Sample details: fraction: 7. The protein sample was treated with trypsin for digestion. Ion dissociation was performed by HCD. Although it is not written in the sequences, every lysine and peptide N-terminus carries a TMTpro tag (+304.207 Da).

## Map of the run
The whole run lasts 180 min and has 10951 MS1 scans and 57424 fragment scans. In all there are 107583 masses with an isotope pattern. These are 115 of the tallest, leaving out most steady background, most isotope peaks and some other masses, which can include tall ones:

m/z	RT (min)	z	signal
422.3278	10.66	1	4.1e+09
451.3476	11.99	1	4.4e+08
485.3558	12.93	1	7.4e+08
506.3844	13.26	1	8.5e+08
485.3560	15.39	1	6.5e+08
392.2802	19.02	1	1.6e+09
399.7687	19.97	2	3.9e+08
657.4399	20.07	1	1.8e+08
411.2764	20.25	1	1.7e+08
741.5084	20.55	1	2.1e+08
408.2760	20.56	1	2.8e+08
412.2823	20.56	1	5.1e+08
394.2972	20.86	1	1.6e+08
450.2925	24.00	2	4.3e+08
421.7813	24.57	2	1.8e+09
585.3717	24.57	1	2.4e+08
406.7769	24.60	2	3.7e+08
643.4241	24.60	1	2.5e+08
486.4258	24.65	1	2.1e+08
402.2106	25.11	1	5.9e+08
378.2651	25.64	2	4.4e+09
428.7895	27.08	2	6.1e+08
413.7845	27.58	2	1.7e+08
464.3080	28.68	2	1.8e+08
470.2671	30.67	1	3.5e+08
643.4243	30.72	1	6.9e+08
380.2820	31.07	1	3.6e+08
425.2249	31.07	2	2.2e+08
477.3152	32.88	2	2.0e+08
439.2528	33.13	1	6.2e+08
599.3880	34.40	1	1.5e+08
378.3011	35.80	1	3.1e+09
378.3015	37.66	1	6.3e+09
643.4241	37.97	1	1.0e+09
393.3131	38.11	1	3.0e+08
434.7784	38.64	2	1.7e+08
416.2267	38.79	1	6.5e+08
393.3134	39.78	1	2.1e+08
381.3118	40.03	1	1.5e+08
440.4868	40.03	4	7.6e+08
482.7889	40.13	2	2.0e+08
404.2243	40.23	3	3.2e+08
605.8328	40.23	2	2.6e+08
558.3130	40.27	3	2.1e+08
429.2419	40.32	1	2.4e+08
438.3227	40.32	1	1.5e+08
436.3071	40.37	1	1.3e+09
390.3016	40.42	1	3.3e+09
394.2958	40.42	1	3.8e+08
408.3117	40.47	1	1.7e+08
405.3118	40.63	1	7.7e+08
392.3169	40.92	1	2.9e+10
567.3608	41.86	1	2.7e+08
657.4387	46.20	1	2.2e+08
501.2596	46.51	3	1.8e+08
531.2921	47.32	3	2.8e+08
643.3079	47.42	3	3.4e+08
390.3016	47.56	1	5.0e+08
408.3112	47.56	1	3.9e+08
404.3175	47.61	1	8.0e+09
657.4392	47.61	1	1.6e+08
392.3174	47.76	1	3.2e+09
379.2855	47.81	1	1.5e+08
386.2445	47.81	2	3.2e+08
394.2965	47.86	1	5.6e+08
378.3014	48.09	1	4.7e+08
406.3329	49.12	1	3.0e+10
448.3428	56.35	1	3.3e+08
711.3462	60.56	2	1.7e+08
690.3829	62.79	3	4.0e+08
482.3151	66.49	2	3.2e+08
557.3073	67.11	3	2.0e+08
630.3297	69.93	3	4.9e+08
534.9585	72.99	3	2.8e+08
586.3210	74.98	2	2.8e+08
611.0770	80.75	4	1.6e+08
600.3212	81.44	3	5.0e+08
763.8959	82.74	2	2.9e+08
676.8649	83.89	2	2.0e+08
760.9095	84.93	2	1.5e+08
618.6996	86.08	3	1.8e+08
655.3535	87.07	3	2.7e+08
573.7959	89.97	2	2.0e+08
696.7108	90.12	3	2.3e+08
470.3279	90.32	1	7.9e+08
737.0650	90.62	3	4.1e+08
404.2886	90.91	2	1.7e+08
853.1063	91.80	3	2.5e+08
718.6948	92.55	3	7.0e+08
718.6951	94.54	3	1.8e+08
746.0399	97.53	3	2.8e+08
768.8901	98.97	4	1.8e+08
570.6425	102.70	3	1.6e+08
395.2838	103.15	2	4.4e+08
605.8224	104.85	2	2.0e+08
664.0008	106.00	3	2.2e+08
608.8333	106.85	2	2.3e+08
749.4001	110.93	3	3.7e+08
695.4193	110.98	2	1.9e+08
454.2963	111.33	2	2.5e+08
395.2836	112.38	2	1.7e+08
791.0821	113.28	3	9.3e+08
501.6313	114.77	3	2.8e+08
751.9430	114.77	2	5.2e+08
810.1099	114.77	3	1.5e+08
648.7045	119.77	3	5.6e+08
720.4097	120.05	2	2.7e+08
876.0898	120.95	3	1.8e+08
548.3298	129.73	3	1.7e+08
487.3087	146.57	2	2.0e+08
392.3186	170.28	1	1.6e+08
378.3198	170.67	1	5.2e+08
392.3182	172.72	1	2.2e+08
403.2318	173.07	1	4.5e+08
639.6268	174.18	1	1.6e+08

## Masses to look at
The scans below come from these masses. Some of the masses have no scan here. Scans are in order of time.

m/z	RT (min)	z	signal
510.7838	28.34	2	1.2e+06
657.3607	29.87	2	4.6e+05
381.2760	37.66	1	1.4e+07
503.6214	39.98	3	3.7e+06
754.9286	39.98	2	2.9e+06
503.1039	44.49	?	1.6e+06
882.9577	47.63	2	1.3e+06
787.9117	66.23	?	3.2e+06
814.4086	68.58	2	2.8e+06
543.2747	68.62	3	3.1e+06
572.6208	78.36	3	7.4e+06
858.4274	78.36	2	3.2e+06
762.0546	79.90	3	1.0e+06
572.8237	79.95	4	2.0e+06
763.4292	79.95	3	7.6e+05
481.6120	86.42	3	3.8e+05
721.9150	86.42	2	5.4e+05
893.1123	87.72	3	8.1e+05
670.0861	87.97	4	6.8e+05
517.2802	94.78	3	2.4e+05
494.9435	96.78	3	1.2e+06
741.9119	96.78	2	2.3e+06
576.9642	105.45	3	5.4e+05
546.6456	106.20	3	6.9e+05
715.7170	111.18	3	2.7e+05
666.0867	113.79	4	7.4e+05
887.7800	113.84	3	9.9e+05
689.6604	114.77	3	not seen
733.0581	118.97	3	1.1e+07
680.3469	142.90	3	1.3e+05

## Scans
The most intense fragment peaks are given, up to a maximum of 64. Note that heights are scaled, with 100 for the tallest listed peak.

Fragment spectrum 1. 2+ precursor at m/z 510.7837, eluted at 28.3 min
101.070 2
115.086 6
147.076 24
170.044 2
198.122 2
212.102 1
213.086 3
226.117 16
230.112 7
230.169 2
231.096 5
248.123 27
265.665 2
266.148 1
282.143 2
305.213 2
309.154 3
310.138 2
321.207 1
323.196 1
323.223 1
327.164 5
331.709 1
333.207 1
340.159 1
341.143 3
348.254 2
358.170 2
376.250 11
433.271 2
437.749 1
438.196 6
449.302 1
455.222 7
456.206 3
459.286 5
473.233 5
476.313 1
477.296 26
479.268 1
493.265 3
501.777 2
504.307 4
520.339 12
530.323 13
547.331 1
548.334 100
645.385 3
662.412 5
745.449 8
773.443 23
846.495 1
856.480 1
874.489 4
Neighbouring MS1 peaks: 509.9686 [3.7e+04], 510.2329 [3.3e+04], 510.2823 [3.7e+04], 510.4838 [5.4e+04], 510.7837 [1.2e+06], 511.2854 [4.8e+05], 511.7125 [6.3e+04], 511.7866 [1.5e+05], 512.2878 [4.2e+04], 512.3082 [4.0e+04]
Peptide: ATAPQTQ - near certain
Labelled peaks: b3+ 548.33, y2+ 248.12, b2+ 477.30, y1+ 147.08, b5+ 773.44, PQ internal 226.12, b3-H2O+ 530.32, a3+ 520.34, b1+ 376.25, a5+ 745.45, y4-H2O+ 455.22, y2-H2O+ 230.11, PQT internal 327.16, b2-H2O+ 459.29, y4+ 473.23, y2-NH3+ 231.10, b6+ 874.49, y4-NH3+ 456.21, PQT-H2O internal 309.15, b4+ 645.39, a1+ 348.25, PQ-CO internal 198.12, y3-H2O+ 358.17, p-H2O++ 501.78, intact tag 305.21, Q immonium 101.07, a6+ 846.50, b6-H2O+ 856.48, a2+ 449.30

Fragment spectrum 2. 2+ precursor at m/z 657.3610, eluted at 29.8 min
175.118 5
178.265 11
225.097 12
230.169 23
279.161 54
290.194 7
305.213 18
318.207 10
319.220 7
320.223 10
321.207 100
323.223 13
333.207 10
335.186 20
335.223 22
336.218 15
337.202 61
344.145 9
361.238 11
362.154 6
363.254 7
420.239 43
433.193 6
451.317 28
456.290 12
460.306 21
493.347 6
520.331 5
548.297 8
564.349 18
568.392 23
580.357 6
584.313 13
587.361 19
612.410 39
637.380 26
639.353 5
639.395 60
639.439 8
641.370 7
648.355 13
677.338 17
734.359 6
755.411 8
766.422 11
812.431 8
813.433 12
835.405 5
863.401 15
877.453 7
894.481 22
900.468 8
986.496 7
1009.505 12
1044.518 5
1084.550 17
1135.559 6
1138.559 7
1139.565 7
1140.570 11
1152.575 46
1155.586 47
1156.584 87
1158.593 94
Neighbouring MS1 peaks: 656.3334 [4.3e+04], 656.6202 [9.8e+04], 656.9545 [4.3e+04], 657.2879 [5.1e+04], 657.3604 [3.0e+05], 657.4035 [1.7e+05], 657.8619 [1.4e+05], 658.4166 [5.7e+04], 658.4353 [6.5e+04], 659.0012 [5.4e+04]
Peptide: DGEAGEK - toss-up; alternatively DGAEGEK - long shot
Two adjacent residues could be the other way round.
Labelled peaks, taking the likeliest candidate: b1+ 420.24, y1+ 451.32, y3+ 637.38, y6+ 894.48, intact tag 305.21, b4+ 677.34, b6+ 863.40, p-H2O++ 648.36, y6-NH3+ 877.45, b5+ 734.36, y2+ 580.36, a6+ 835.41

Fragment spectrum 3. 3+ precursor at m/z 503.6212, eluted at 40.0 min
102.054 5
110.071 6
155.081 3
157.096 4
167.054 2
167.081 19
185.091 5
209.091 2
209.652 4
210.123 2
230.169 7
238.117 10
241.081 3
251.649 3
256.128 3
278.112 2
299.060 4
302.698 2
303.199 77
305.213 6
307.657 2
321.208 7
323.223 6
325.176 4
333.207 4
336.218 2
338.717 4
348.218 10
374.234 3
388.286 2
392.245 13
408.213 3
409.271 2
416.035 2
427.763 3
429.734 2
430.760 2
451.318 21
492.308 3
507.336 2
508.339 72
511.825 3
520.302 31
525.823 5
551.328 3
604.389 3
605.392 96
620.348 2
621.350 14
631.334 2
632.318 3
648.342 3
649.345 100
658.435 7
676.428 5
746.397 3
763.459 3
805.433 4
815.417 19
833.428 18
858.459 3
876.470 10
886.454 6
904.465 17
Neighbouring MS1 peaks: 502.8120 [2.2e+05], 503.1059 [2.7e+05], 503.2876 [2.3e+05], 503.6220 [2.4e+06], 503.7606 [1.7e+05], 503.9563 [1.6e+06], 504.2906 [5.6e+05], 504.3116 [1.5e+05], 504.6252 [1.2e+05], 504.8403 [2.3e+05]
Peptide: SQEPSAPGK - near certain
Labelled peaks: b3+ 649.35, y3+ 605.39, y3++ 303.20, y2+ 508.34, b2+ 520.30, y1+ 451.32, PS-H2O internal 167.08, b5-H2O+ 815.42, b5+ 833.43, b6+ 904.47, a3+ 621.35, b1+ 392.25, a6+ 876.47, PSA-H2O internal 238.12, intact tag 305.21, b6-H2O+ 886.45, PS internal 185.09, y4+ 676.43, E immonium 102.05, a5+ 805.43, y4++ 338.72, PS-CO internal 157.10, y5+ 763.46, PG internal 155.08, b3-NH3+ 632.32, PSA internal 256.13, b4+ 746.40, a2+ 492.31, b3-H2O+ 631.33, y6++ 430.76

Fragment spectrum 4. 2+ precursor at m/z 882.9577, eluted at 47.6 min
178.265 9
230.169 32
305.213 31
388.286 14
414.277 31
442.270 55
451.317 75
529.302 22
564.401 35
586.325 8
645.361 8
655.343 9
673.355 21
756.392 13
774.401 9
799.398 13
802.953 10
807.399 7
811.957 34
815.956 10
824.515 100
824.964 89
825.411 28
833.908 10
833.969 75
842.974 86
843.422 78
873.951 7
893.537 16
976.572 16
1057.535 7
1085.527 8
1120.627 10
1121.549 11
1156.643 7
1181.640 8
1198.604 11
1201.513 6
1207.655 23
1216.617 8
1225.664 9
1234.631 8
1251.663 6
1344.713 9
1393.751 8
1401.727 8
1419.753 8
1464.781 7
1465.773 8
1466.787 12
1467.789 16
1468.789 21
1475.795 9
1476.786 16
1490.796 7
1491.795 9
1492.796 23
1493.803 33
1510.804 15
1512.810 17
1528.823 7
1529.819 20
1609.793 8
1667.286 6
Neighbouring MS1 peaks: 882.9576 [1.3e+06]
Peptide: HSGSTS[Phospho]PYLK - near certain
Labelled peaks: y4+ 824.52, b6-H3PO4+ 843.42, p-H3PO4++ 833.97, y1+ 451.32, b1+ 442.27, y2+ 564.40, a1+ 414.28, intact tag 305.21, b2+ 529.30, b4+ 673.36, y5-H3PO4+ 893.54, b5-H2O+ 756.39, b5+ 774.40, b4-H2O+ 655.34, y9-H3PO4+ 1225.66, b9-H3PO4+ 1216.62, a4+ 645.36, b3+ 586.33, p-H2O++ 873.95, b8+ 1201.51

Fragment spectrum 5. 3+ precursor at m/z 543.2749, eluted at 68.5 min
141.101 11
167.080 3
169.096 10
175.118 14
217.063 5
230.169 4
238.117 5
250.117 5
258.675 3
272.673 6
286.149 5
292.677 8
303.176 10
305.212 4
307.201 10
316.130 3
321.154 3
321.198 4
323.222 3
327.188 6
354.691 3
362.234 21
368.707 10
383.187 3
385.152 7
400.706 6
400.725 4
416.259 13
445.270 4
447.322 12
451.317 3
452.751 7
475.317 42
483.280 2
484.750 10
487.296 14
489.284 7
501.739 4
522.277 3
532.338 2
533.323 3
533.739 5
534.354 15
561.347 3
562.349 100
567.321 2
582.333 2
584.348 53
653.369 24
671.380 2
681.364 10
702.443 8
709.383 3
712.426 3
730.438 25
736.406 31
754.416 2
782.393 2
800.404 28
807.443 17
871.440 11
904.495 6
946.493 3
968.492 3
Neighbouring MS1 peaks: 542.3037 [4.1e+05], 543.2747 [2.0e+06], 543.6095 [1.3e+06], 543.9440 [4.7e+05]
Peptide: GLSPAM[Oxidation]S[Phospho]PALQR - near certain
Labelled peaks: b3+ 562.35, y5+ 584.35, b2+ 475.32, y7-H3PO4+ 800.40, b5+ 730.44, y6-H3PO4+ 653.37, b1+ 362.23, a3+ 534.35, y1+ 175.12, y4+ 487.30, y3+ 416.26, a2+ 447.32, PA-CO internal 141.10, y8-H3PO4+ 871.44, PA internal 169.10, y2+ 303.18, y9-H3PO4++ 484.75, a5+ 702.44, y5++ 292.68, y7-H3PO4++ 400.71, y6-H3PO4++ 327.19, y2-NH3+ 286.15, y9++ 533.74, y9-CH4SO++ 501.74, intact tag 305.21, PAM[Oxidation] internal 316.13, b7-H3PO4+ 946.49, y9-H3PO4+ 968.49, b5-H2O+ 712.43, y5-NH3+ 567.32

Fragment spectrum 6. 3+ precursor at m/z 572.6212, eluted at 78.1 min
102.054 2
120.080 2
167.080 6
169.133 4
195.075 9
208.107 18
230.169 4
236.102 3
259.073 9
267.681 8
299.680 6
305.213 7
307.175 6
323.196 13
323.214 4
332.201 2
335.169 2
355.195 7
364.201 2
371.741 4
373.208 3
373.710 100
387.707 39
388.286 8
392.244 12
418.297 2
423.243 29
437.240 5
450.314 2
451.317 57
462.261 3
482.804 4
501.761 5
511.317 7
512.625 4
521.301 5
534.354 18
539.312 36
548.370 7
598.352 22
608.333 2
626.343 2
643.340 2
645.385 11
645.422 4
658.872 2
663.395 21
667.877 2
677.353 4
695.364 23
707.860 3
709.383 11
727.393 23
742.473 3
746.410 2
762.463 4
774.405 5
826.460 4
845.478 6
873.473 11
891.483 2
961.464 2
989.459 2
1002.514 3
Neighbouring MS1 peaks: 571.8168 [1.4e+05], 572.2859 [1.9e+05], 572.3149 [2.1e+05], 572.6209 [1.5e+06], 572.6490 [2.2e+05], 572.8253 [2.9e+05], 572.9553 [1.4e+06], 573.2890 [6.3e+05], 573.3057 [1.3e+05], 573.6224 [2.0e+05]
Peptide: SFSS[Phospho]PVEM[Oxidation]K - near certain
Labelled peaks: y1+ 451.32, b2+ 539.31, y3+ 727.39, b4-H3PO4+ 695.36, y2+ 598.35, y3-CH4SO+ 663.40, y2-CH4SO+ 534.35, b1+ 392.24, y3-H2O+ 709.38, y2-CH4SO++ 267.68, a2+ 511.32, intact tag 305.21, y3-H2O++ 355.20, y2++ 299.68, b2-H2O+ 521.30, y4+ 826.46, y4-CH4SO+ 762.46, y5++ 462.26, b3+ 626.34, E immonium 102.05, b6-H3PO4+ 891.48, b6+ 989.46, b3-H2O+ 608.33, y3++ 364.20, y3-CH4SO++ 332.20, F immonium 120.08, a6+ 961.46

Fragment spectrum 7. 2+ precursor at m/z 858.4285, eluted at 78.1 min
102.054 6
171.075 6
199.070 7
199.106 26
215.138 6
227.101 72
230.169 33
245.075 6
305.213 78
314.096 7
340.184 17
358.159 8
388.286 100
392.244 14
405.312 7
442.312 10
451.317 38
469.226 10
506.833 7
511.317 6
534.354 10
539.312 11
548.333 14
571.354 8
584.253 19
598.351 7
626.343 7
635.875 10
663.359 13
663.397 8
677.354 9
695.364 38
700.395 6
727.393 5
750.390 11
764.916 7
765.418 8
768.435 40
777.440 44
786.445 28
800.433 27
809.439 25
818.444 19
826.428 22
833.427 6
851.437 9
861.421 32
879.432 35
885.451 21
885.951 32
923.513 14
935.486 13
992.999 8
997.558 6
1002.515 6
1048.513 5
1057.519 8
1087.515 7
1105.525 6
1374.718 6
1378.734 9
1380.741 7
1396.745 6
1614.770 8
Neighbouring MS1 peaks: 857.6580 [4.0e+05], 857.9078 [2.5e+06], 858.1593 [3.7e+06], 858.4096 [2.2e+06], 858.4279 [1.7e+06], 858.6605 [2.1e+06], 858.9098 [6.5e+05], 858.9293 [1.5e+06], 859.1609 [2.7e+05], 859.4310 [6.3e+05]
Same neutral mass as scan 6, at another charge and at about the same time. Recurring here: that scan's b1+, b2+, b3+, y1+, y2+ and y3+.
Peptide: SFSS[Phospho]PVEM[Oxidation]K - near certain
Labelled peaks: intact tag 305.21, y1+ 451.32, b4-H3PO4+ 695.36, p-H3PO4++ 809.44, p-CH4SO++ 826.43, b1+ 392.24, y5+ 923.51, b2+ 539.31, y2-CH4SO+ 534.35, y3-CH4SO+ 663.40, y2+ 598.35, b3+ 626.34, E immonium 102.05, a2+ 511.32, y3+ 727.39

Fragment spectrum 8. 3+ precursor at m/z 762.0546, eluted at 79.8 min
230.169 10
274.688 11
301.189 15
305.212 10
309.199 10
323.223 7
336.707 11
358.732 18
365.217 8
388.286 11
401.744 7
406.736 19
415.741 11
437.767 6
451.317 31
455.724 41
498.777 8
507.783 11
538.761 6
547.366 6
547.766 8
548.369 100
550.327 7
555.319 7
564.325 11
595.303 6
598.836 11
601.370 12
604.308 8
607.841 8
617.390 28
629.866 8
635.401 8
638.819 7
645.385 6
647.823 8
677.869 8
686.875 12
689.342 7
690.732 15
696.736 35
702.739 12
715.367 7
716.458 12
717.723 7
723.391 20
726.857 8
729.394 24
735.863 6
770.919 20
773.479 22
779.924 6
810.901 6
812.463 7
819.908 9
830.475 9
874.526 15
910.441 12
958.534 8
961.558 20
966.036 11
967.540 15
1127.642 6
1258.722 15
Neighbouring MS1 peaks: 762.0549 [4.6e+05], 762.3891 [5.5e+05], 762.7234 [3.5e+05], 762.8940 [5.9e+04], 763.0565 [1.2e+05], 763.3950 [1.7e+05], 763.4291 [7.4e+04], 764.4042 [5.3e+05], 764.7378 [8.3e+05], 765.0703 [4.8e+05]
Peptide: RAS[Phospho]AGTPSLSTGVS[Phospho]PK - near certain
Labelled peaks: y2+ 548.37, b6-H2O++ 455.72, y1+ 451.32, y3-H3PO4+ 617.39, p-H3PO4+++ 729.39, y5-H3PO4+ 773.48, y7-H3PO4+ 961.56, y4-H3PO4++ 358.73, y10-H3PO4+ 1258.72, y6-H3PO4+ 874.53, b3-H3PO4++ 301.19, b6-H2O+ 910.44, y4-H3PO4+ 716.46, b3-H3PO4+ 601.37, b12-H3PO4++ 686.88, b9-H3PO4++ 564.33, b6-H3PO4++ 415.74, b8-H3PO4++ 507.78, b4-H3PO4++ 336.71, y2++ 274.69, intact tag 305.21, y3-H3PO4++ 309.20, b14-H3PO4++ 819.91, b6-H3PO4+ 830.48, b10-H2O++ 647.82, b8-H2O++ 547.77, y10-H3PO4++ 629.87, b12-H2O++ 726.86, b10-H3PO4++ 607.84, b5-H3PO4++ 365.22, b9-H2O++ 604.31, y3+ 715.37, b12++ 735.86, y6-H3PO4++ 437.77, b9-H3PO4+ 1127.64

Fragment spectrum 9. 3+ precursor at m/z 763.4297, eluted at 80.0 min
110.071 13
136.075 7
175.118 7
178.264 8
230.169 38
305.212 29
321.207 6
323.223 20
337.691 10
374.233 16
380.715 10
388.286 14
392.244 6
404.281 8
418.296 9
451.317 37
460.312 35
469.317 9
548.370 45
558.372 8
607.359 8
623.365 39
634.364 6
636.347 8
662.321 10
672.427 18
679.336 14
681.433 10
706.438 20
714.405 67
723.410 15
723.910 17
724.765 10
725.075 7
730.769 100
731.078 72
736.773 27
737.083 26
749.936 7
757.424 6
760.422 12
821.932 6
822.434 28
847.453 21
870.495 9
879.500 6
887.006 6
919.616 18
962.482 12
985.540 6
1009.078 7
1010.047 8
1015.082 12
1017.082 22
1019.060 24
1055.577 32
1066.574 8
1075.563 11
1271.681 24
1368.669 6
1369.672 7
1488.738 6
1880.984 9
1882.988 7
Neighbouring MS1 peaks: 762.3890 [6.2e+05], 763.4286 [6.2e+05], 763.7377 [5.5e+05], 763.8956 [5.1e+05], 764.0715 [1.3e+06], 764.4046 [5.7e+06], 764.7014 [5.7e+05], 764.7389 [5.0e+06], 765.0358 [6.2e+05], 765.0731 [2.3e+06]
Peptide: LKS[Phospho]PVLDSHGDK - near certain
Labelled peaks: p-H3PO4+++ 730.77, y3+ 623.37, y1+ 451.32, b3-H3PO4++ 460.31, intact tag 305.21, y9+ 1271.68, y5+ 847.45, b7-H3PO4++ 672.43, b3-H3PO4+ 919.62, H immonium 110.07, y4+ 760.42, y6+ 962.48, y7+ 1075.56, y4++ 380.72, b1+ 418.30, b11-H3PO4++ 870.50, b5++ 607.36, y9++ 636.35, b5-H3PO4++ 558.37, p-H2O+++ 757.42, y11-H3PO4++ 887.01

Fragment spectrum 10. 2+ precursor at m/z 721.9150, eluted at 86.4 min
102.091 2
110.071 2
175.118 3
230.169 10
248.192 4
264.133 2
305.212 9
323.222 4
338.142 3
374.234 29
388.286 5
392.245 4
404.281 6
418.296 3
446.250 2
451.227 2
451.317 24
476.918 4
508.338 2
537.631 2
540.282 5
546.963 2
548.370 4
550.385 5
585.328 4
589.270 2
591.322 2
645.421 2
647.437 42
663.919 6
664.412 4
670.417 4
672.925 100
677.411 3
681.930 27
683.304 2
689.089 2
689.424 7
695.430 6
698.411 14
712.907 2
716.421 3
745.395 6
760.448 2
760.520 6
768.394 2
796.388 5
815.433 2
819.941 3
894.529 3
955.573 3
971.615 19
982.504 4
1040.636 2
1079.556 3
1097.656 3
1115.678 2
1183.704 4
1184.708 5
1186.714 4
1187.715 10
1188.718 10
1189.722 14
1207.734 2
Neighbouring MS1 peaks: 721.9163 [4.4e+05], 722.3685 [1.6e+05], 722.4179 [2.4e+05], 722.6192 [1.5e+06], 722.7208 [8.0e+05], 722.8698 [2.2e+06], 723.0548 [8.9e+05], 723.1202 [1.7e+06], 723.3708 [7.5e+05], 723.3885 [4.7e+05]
Peptide: S[Phospho]PNLPVK - near certain
Labelled peaks: p-H3PO4++ 672.93, y3+ 647.44, y1+ 451.32, y6+ 971.62, b4-H3PO4+ 698.41, intact tag 305.21, y4+ 760.52, y2+ 550.39, b4+ 796.39, b3-H3PO4+ 585.33, b6-H3PO4+ 894.53, b3+ 683.30, a4+ 768.39, p-H2O++ 712.91

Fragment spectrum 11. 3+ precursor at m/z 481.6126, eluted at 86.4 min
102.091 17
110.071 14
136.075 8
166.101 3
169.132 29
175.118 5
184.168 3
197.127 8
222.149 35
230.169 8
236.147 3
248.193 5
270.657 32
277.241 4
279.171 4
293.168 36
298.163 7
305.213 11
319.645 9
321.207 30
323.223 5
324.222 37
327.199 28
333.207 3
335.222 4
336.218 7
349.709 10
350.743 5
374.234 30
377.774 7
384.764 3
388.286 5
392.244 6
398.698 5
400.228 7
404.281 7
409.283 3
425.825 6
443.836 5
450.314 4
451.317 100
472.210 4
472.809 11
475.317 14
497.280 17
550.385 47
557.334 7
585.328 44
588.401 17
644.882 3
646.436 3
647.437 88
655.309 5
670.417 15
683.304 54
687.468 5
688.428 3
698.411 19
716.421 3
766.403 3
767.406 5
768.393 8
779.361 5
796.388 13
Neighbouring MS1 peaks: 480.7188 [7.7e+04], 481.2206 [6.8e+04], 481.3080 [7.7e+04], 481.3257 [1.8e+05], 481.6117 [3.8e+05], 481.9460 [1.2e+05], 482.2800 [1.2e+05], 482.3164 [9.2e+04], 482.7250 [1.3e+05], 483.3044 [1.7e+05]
Same neutral mass as scan 10, at another charge and at about the same time. Shared peaks include scan 10's b3+, b4+, y1+, y2+ and y3+.
Peptide: S[Phospho]PNLPVK - near certain
Labelled peaks: y1+ 451.32, y3+ 647.44, b3+ 683.30, y2+ 550.39, b3-H3PO4+ 585.33, y3++ 324.22, PV-CO internal 169.13, b4-H3PO4+ 698.41, b4+ 796.39, intact tag 305.21, PV internal 197.13, a4+ 768.39, a3+ 655.31, b4-NH3+ 779.36, b1+ 472.21

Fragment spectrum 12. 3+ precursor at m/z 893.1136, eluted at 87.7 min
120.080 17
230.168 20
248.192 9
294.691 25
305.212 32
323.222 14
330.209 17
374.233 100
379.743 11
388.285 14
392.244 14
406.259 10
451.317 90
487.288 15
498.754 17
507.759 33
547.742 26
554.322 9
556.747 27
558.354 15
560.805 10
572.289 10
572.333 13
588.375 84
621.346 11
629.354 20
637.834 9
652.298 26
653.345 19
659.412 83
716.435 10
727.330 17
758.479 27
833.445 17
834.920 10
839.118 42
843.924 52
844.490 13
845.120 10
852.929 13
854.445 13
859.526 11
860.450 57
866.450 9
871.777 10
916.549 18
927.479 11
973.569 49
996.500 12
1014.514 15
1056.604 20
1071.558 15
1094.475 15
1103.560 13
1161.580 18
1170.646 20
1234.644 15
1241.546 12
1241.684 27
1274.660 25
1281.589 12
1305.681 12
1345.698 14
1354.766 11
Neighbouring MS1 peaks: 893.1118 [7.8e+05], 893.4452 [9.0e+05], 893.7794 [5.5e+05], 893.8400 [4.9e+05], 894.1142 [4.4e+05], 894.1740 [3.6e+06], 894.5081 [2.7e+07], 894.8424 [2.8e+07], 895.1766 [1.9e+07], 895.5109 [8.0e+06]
Peptide: S[Phospho]PTGPSNSFLANM[Oxidation]GGTVAHK - very likely
Labelled peaks: y1+ 451.32, y2+ 588.38, y3+ 659.41, p-H3PO4+++ 860.45, y7+ 973.57, intact tag 305.21, y4+ 758.48, y10-CH4SO+ 1241.68, b3-H2O+ 652.30, b10-H3PO4+ 1274.66, y2++ 294.69, y9-CH4SO+ 1170.65, y8-CH4SO+ 1056.60, b4-H3PO4+ 629.35, y10++ 653.35, b9-H3PO4+ 1161.58, y6+ 916.55, F immonium 120.08, y3++ 330.21, b4+ 727.33, b8-H3PO4+ 1014.51, y7++ 487.29, y9+ 1234.64, y19-CH4SO++ 1071.56, b8-H2O+ 1094.48, b11-H3PO4+ 1345.70, y19++ 1103.56, b3-H3PO4+ 572.33, b9-H2O+ 1241.55, y10+ 1305.68, y10-CH4SO++ 621.35, y5+ 859.53, y4++ 379.74, y11-CH4SO+ 1354.77, y15++ 927.48, p-CH4SO+++ 871.78, y8++ 560.81

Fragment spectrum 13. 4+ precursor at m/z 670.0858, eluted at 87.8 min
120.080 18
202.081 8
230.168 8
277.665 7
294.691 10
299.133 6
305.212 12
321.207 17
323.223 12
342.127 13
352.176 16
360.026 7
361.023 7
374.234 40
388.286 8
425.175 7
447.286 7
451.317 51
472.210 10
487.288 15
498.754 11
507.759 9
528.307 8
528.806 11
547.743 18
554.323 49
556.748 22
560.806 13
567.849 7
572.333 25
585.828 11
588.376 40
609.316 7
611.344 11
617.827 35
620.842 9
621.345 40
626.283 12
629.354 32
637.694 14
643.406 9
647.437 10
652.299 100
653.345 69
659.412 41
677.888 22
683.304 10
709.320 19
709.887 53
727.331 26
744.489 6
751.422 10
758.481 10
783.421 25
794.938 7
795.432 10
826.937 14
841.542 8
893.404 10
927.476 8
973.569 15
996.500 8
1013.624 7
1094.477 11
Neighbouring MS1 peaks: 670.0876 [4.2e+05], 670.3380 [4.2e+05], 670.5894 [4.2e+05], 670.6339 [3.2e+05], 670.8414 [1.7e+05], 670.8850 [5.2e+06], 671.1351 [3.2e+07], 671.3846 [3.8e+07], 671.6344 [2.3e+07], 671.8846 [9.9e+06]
Same neutral mass as scan 12, at another charge and at about the same time. Shared peaks include that scan's y2++, y3+, y4+, y7+, y7++, y8++, y10++ and y15++.
Peptide: S[Phospho]PTGPSNSFLANM[Oxidation]GGTVAHK - near certain
Labelled peaks: b3-H2O+ 652.30, y10++ 653.35, y11++ 709.89, y1+ 451.32, y3+ 659.41, y2+ 588.38, y10-CH4SO++ 621.35, y9++ 617.83, b4-H3PO4+ 629.35, b4+ 727.33, y12++ 783.42, b3-H3PO4+ 572.33, y11-CH4SO++ 677.89, b4-H2O+ 709.32, F immonium 120.08, y7++ 487.29, y7+ 973.57, y13++ 826.94, y8++ 560.81, intact tag 305.21, b8-H2O+ 1094.48, y9-CH4SO++ 585.83, y8-CH4SO++ 528.81, y12-CH4SO++ 751.42, y4+ 758.48, y2++ 294.69, b1+ 472.21, b6-H2O+ 893.40, y15++ 927.48, SN internal 202.08, y9-NH3++ 609.32, y13-CH4SO++ 794.94, PSN internal 299.13

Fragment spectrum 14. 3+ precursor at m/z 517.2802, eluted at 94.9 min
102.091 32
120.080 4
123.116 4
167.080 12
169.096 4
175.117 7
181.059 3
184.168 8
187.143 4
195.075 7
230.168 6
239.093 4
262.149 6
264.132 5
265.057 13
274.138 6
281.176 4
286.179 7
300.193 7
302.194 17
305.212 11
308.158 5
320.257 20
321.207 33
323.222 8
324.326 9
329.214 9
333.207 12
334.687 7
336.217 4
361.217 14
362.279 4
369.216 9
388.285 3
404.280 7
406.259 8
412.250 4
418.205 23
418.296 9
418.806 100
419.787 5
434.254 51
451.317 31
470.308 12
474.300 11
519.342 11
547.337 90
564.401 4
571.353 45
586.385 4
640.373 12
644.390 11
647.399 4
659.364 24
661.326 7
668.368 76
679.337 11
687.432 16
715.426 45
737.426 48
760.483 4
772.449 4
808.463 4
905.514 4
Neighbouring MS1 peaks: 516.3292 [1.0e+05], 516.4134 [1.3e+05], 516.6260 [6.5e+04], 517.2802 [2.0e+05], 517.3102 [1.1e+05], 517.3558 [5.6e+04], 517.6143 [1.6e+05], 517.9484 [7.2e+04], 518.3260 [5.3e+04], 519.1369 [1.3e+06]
Peptide: EIPAPS[Phospho]PIVSR - near certain
Labelled peaks: b2+ 547.34, b1+ 434.25, y7-H3PO4+ 737.43, b4+ 715.43, y5+ 571.35, y7++ 418.21, a4+ 687.43, y3+ 361.22, PS[Phospho] internal 265.06, y6-H3PO4+ 640.37, a2+ 519.34, y4+ 474.30, intact tag 305.21, b3+ 644.39, y7-H3PO4++ 369.22, a1+ 406.26, y5++ 286.18, y1+ 175.12, y2+ 262.15, PA internal 169.10, y9-H3PO4+ 905.51, y8-H3PO4+ 808.46

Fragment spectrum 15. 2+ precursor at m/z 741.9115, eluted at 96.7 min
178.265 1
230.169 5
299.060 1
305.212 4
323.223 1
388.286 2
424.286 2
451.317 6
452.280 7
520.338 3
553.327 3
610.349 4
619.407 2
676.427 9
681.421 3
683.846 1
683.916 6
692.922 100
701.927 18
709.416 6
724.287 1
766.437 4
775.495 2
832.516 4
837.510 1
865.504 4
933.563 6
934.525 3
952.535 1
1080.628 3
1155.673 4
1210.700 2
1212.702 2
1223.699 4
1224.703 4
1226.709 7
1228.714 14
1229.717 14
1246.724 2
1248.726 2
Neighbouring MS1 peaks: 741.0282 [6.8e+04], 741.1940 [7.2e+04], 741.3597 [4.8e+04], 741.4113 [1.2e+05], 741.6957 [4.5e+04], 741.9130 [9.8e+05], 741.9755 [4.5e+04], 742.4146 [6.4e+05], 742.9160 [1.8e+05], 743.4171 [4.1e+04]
Peptide: FTGVGVS[Phospho]K - near certain
Labelled peaks: p-H3PO4++ 692.92, y4-H3PO4+ 676.43, b1+ 452.28, b4+ 709.42, y1+ 451.32, y7-H3PO4+ 933.56, b6+ 865.50, intact tag 305.21, b3+ 610.35, y6-H3PO4+ 832.52, b5+ 766.44, y2-H3PO4+ 520.34, b2+ 553.33, b7-H3PO4+ 934.53, a4+ 681.42, a1+ 424.29, y3-H3PO4+ 619.41, y5-H3PO4+ 775.50, a6+ 837.51

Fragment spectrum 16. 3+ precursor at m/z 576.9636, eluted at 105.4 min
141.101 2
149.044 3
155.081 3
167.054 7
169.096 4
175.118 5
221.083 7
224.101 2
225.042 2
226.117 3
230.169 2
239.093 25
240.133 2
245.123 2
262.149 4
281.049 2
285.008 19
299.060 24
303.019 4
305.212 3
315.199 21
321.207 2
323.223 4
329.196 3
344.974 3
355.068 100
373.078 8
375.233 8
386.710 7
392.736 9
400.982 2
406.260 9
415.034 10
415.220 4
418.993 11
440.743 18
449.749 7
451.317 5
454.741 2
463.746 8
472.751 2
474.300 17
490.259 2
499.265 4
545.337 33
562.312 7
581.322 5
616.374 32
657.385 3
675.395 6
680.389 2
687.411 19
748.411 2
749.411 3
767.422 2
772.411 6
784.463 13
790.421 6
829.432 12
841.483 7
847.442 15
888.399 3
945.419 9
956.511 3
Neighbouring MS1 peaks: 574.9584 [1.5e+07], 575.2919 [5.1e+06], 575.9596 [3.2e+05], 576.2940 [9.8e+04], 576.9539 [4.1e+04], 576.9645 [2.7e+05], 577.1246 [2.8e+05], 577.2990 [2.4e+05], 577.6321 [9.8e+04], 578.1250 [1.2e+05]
Peptide: TSS[Phospho]LDGPAAAVLSR - toss-up; alternatively TS[Phospho]SLDGPAAAVLSR - toss-up
The fragments leave the site open.
Labelled peaks, taking the likeliest candidate: y5+ 545.34, y6+ 616.37, y7+ 687.41, y4+ 474.30, b6-H3PO4+ 847.44, y8+ 784.46, y8++ 392.74, b1+ 406.26, b6+ 945.42, y3+ 375.23, y9+ 841.48, b3-H3PO4+ 562.31, b5-H3PO4+ 790.42, b4-H3PO4+ 675.40, y1+ 175.12, y2+ 262.15, b5+ 888.40, GPA internal 226.12, y10+ 956.51, intact tag 305.21, PAA internal 240.13, y2-NH3+ 245.12

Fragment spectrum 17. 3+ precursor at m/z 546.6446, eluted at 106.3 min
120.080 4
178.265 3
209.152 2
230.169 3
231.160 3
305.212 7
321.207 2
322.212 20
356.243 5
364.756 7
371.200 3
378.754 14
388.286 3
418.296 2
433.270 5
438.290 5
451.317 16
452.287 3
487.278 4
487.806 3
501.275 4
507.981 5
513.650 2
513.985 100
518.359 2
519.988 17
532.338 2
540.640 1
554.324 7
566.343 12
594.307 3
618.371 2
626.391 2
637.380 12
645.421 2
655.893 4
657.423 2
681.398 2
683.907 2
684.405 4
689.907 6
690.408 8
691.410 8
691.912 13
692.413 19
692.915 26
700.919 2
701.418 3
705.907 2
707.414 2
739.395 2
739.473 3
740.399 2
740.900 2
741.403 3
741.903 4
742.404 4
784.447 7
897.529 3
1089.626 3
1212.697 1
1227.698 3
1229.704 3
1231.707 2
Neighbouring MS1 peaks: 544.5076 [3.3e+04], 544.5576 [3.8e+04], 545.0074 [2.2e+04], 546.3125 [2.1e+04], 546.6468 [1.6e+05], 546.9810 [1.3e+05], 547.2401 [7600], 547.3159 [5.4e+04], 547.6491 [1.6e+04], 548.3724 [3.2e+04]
Peptide: RLS[Phospho]IFADK - near certain
Labelled peaks: p-H3PO4+++ 513.99, b3-H3PO4++ 322.21, y1+ 451.32, b4-H3PO4++ 378.75, y2+ 566.34, y3+ 637.38, y4+ 784.45, intact tag 305.21, b5++ 501.28, F immonium 120.08, b7++ 594.31, b6-H3PO4++ 487.81, y5+ 897.53, b5-H3PO4++ 452.29, b7-H3PO4+ 1089.63, b3++ 371.20, b1++ 231.16, p-H2O+++ 540.64

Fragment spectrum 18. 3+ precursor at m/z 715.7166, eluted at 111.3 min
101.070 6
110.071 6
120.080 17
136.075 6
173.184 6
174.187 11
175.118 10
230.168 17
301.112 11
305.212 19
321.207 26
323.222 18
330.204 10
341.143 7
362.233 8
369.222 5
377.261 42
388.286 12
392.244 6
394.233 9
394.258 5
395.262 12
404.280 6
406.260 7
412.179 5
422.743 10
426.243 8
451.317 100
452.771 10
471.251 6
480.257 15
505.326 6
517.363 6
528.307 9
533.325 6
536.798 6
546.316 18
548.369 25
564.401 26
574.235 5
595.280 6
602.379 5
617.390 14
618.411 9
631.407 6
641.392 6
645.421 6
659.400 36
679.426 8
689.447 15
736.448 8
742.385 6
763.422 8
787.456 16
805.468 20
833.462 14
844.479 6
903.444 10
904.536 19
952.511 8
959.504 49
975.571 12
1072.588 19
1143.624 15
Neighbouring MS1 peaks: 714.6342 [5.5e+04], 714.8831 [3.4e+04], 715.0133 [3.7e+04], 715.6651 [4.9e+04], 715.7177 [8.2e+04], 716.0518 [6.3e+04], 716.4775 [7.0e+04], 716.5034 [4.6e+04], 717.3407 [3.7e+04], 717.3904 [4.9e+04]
Peptide: GPSLQGDLAVS[Phospho]GDIK - near certain
Labelled peaks: y1+ 451.32, b7+ 959.50, b4+ 659.40, y2+ 564.40, y5-H3PO4+ 805.47, intact tag 305.21, b8+ 1072.59, y6-H3PO4+ 904.54, b3+ 546.32, b5+ 787.46, b9+ 1143.62, y7-H3PO4+ 975.57, QGD internal 301.11, y6-H3PO4++ 452.77, y5+ 903.44, b3-H2O+ 528.31, y4+ 736.45, y3+ 679.43, b1+ 362.23, Q immonium 101.07, a4+ 631.41, b4-H2O+ 641.39, b6+ 844.48

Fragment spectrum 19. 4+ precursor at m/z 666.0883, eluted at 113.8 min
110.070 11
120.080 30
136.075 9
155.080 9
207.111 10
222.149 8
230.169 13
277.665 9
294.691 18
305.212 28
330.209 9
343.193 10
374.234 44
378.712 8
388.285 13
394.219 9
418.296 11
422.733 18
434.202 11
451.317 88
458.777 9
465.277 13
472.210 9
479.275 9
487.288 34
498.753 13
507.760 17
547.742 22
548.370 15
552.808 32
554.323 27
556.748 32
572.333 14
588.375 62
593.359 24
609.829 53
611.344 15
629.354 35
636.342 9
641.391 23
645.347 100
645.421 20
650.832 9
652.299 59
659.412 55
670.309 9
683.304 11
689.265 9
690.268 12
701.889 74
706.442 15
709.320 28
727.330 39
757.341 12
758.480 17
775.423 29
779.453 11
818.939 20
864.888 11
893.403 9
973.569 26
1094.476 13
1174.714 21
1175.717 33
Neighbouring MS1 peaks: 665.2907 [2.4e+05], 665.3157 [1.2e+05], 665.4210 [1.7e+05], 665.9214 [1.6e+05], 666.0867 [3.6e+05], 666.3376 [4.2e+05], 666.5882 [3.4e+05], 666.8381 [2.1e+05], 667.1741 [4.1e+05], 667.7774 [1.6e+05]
Compared with scan 13, this peptide measures about 15.99 Da lighter. Shared peaks include scan 13's b4+, y1+, y2+, y2++, y3+, y4+, y7+ and y7++. Shifted by that mass, divided by the ion's charge: scan 13's y8++ to 552.81, y9++ to 609.83, y10++ to 645.35, y11++ to 701.89, y12++ to 775.42.
Peptide: S[Phospho]PTGPSNSFLANMGGTVAHK - near certain
Labelled peaks: y10++ 645.35, y1+ 451.32, y11++ 701.89, y2+ 588.38, b3-H2O+ 652.30, y3+ 659.41, y9++ 609.83, b4+ 727.33, b4-H3PO4+ 629.35, y7++ 487.29, y8++ 552.81, F immonium 120.08, y12++ 775.42, b4-H2O+ 709.32, intact tag 305.21, y7+ 973.57, y13++ 818.94, y2++ 294.69, y4+ 758.48, b3-H3PO4+ 572.33, b8-H2O+ 1094.48, H immonium 110.07, y3++ 330.21, b3+ 670.31, y10-H2O++ 636.34, GP internal 155.08, b6-H2O+ 893.40, y6++ 458.78, b1+ 472.21

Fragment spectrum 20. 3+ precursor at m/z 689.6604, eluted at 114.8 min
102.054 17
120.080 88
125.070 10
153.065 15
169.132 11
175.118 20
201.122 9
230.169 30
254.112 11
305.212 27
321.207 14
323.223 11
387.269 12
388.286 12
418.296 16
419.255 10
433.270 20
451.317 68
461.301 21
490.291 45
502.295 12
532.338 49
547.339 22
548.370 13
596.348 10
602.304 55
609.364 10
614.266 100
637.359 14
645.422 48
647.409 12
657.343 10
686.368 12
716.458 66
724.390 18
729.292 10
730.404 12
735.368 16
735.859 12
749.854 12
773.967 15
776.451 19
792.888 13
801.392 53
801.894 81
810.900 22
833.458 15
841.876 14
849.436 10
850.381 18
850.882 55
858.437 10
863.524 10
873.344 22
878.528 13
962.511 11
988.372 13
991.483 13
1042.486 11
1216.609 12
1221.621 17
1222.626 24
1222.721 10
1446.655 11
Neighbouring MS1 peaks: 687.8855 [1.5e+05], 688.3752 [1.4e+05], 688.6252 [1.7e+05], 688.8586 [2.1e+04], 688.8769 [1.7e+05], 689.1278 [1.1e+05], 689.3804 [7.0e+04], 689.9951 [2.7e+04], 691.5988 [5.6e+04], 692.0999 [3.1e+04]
Peptide: NLIAFSEDGSDPY[Phospho]VR - near certain
Labelled peaks: y4+ 614.27, F immonium 120.08, b4+ 716.46, b2+ 532.34, b3+ 645.42, intact tag 305.21, y7+ 873.34, y1+ 175.12, E immonium 102.05, y8+ 988.37, b1+ 419.26, b5+ 863.52, y5+ 729.29

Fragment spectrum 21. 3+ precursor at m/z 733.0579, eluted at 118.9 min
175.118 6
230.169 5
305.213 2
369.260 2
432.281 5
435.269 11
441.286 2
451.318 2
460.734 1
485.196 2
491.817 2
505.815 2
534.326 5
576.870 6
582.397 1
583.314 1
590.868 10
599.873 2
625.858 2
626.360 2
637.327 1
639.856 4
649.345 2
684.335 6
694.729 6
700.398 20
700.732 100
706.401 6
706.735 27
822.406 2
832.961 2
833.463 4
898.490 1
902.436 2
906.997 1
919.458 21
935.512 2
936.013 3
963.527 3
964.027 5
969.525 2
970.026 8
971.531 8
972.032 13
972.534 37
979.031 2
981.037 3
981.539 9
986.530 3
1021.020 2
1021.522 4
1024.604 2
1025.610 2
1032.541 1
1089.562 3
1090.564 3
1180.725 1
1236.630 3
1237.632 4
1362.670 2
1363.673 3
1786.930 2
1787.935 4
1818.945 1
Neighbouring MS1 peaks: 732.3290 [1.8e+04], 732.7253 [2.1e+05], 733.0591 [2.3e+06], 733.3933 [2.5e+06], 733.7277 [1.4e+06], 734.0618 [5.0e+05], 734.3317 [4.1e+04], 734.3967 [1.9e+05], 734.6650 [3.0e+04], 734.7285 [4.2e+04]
Peptide: KGS[Phospho]FGLPGQSDFLR - near certain
Labelled peaks: y8+ 919.46, p-H3PO4+++ 700.40, y3+ 435.27, b6-H3PO4++ 590.87, y1+ 175.12, b3-H3PO4++ 432.28, b5-H3PO4++ 534.33, y11+ iso1 1237.63, b6++ 639.86, b11-H3PO4++ iso1 833.46, y10+ iso1 1090.56, y13-H3PO4+ iso1 1363.67, y11+ 1236.63, y10+ 1089.56, b11-H3PO4++ 832.96, PGQSD internal 485.20, y7+ 822.41, b4-H3PO4++ 505.82, b1++ 369.26, y13-H3PO4+ 1362.67, y8-NH3+ 902.44, intact tag 305.21, y9+ 1032.54, y5+ 637.33, b5++ 583.31, b6-H3PO4+ 1180.73

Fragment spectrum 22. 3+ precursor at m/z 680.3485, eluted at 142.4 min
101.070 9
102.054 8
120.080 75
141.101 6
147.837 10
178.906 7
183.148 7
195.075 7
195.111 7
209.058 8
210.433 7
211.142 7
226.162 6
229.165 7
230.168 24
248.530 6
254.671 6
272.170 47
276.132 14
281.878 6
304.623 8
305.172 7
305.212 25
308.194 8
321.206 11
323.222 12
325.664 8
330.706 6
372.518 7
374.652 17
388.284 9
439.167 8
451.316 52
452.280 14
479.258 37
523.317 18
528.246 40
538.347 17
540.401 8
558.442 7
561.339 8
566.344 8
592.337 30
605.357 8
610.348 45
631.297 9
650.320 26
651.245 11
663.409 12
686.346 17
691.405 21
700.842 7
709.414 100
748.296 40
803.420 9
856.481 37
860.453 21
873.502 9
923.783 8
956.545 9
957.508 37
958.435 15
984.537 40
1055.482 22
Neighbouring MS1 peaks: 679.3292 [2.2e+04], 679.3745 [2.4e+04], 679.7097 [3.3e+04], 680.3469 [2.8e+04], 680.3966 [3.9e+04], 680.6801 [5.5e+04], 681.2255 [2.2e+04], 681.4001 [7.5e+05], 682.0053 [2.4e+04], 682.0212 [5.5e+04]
Peptide: FASVFQPPLPPDS[Phospho]PR - near certain
Labelled peaks: b4+ 709.41, F immonium 120.08, y2+ 272.17, b3+ 610.35, b6+ 984.54, y6+ 748.30, y9++ 528.25, y9-H3PO4+ 957.51, b5+ 856.48, y9-H3PO4++ 479.26, b3-H2O+ 592.34, y6-H3PO4+ 650.32, intact tag 305.21, y9+ 1055.48, b4-H2O+ 691.41, y8-H3PO4+ 860.45, b2+ 523.32, y6++ 374.65, y8+ 958.44, b1+ 452.28, FQ internal 276.13, y5+ 651.25, a6+ 956.55, Q immonium 101.07, PPL internal 308.19, y6-H3PO4++ 325.66, y3+ 439.17, PL-CO internal 183.15, PP internal 195.11, PL internal 211.14

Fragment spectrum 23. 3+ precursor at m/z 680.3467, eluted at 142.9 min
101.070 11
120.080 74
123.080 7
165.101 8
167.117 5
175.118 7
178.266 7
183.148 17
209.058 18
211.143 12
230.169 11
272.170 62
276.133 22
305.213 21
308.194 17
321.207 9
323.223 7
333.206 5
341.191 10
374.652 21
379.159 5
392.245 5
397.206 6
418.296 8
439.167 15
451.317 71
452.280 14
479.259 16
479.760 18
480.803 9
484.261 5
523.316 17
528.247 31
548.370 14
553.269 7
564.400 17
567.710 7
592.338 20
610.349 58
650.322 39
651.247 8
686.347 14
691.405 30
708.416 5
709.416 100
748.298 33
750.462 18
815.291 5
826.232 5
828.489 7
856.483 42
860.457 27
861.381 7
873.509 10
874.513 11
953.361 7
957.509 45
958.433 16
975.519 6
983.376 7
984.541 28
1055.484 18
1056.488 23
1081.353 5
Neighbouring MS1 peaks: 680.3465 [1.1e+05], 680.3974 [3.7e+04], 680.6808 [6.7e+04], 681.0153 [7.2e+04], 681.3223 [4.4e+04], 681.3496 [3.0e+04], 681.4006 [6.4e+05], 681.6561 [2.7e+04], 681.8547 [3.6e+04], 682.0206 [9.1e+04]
The same precursor as scan 22. Shared peaks include that scan's y2+, y3+, y5+, y6+, y6++, y8+, y9+ and y9++.
Peptide: FASVFQPPLPPDS[Phospho]PR - near certain
Labelled peaks: b4+ 709.42, F immonium 120.08, y2+ 272.17, b3+ 610.35, y9-H3PO4+ 957.51, b5+ 856.48, y6-H3PO4+ 650.32, y6+ 748.30, y9++ 528.25, b4-H2O+ 691.41, b6+ 984.54, y8-H3PO4+ 860.46, y9+ iso1 1056.49, FQ internal 276.13, y6++ 374.65, intact tag 305.21, b3-H2O+ 592.34, y9-H3PO4++ iso1 479.76, y9+ 1055.48, b2+ 523.32, PL-CO internal 183.15, PPL internal 308.19, y8+ 958.43, y9-H3PO4++ 479.26, y3+ 439.17, b1+ 452.28, PL internal 211.14, Q immonium 101.07, y3-H3PO4+ 341.19, y5+ 651.25, a5+ 828.49, y5-H3PO4+ 553.27, y7+ 861.38, y1+ 175.12

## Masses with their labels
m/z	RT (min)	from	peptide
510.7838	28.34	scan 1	ATAPQTQ
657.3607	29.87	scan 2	DGEAGEK (uncertain)
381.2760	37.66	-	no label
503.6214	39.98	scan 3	SQEPSAPGK
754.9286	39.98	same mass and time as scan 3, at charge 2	SQEPSAPGK
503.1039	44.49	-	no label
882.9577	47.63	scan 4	HSGSTS[Phospho]PYLK
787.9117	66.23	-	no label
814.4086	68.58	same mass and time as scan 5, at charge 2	GLSPAM[Oxidation]S[Phospho]PALQR
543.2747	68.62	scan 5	GLSPAM[Oxidation]S[Phospho]PALQR
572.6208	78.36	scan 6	SFSS[Phospho]PVEM[Oxidation]K
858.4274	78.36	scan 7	SFSS[Phospho]PVEM[Oxidation]K
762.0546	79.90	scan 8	RAS[Phospho]AGTPSLSTGVS[Phospho]PK
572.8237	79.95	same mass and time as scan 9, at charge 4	LKS[Phospho]PVLDSHGDK
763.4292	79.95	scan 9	LKS[Phospho]PVLDSHGDK
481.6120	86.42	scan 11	S[Phospho]PNLPVK
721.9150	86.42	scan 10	S[Phospho]PNLPVK
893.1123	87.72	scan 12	S[Phospho]PTGPSNSFLANM[Oxidation]GGTVAHK
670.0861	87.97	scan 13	S[Phospho]PTGPSNSFLANM[Oxidation]GGTVAHK
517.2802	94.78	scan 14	EIPAPS[Phospho]PIVSR
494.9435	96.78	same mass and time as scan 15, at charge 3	FTGVGVS[Phospho]K
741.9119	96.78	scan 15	FTGVGVS[Phospho]K
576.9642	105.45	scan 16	TSS[Phospho]LDGPAAAVLSR (site uncertain)
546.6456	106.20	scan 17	RLS[Phospho]IFADK
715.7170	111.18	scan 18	GPSLQGDLAVS[Phospho]GDIK
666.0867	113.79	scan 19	S[Phospho]PTGPSNSFLANMGGTVAHK
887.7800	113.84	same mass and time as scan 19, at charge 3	S[Phospho]PTGPSNSFLANMGGTVAHK
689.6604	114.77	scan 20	NLIAFSEDGSDPY[Phospho]VR
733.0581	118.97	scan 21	KGS[Phospho]FGLPGQSDFLR
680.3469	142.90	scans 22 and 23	FASVFQPPLPPDS[Phospho]PR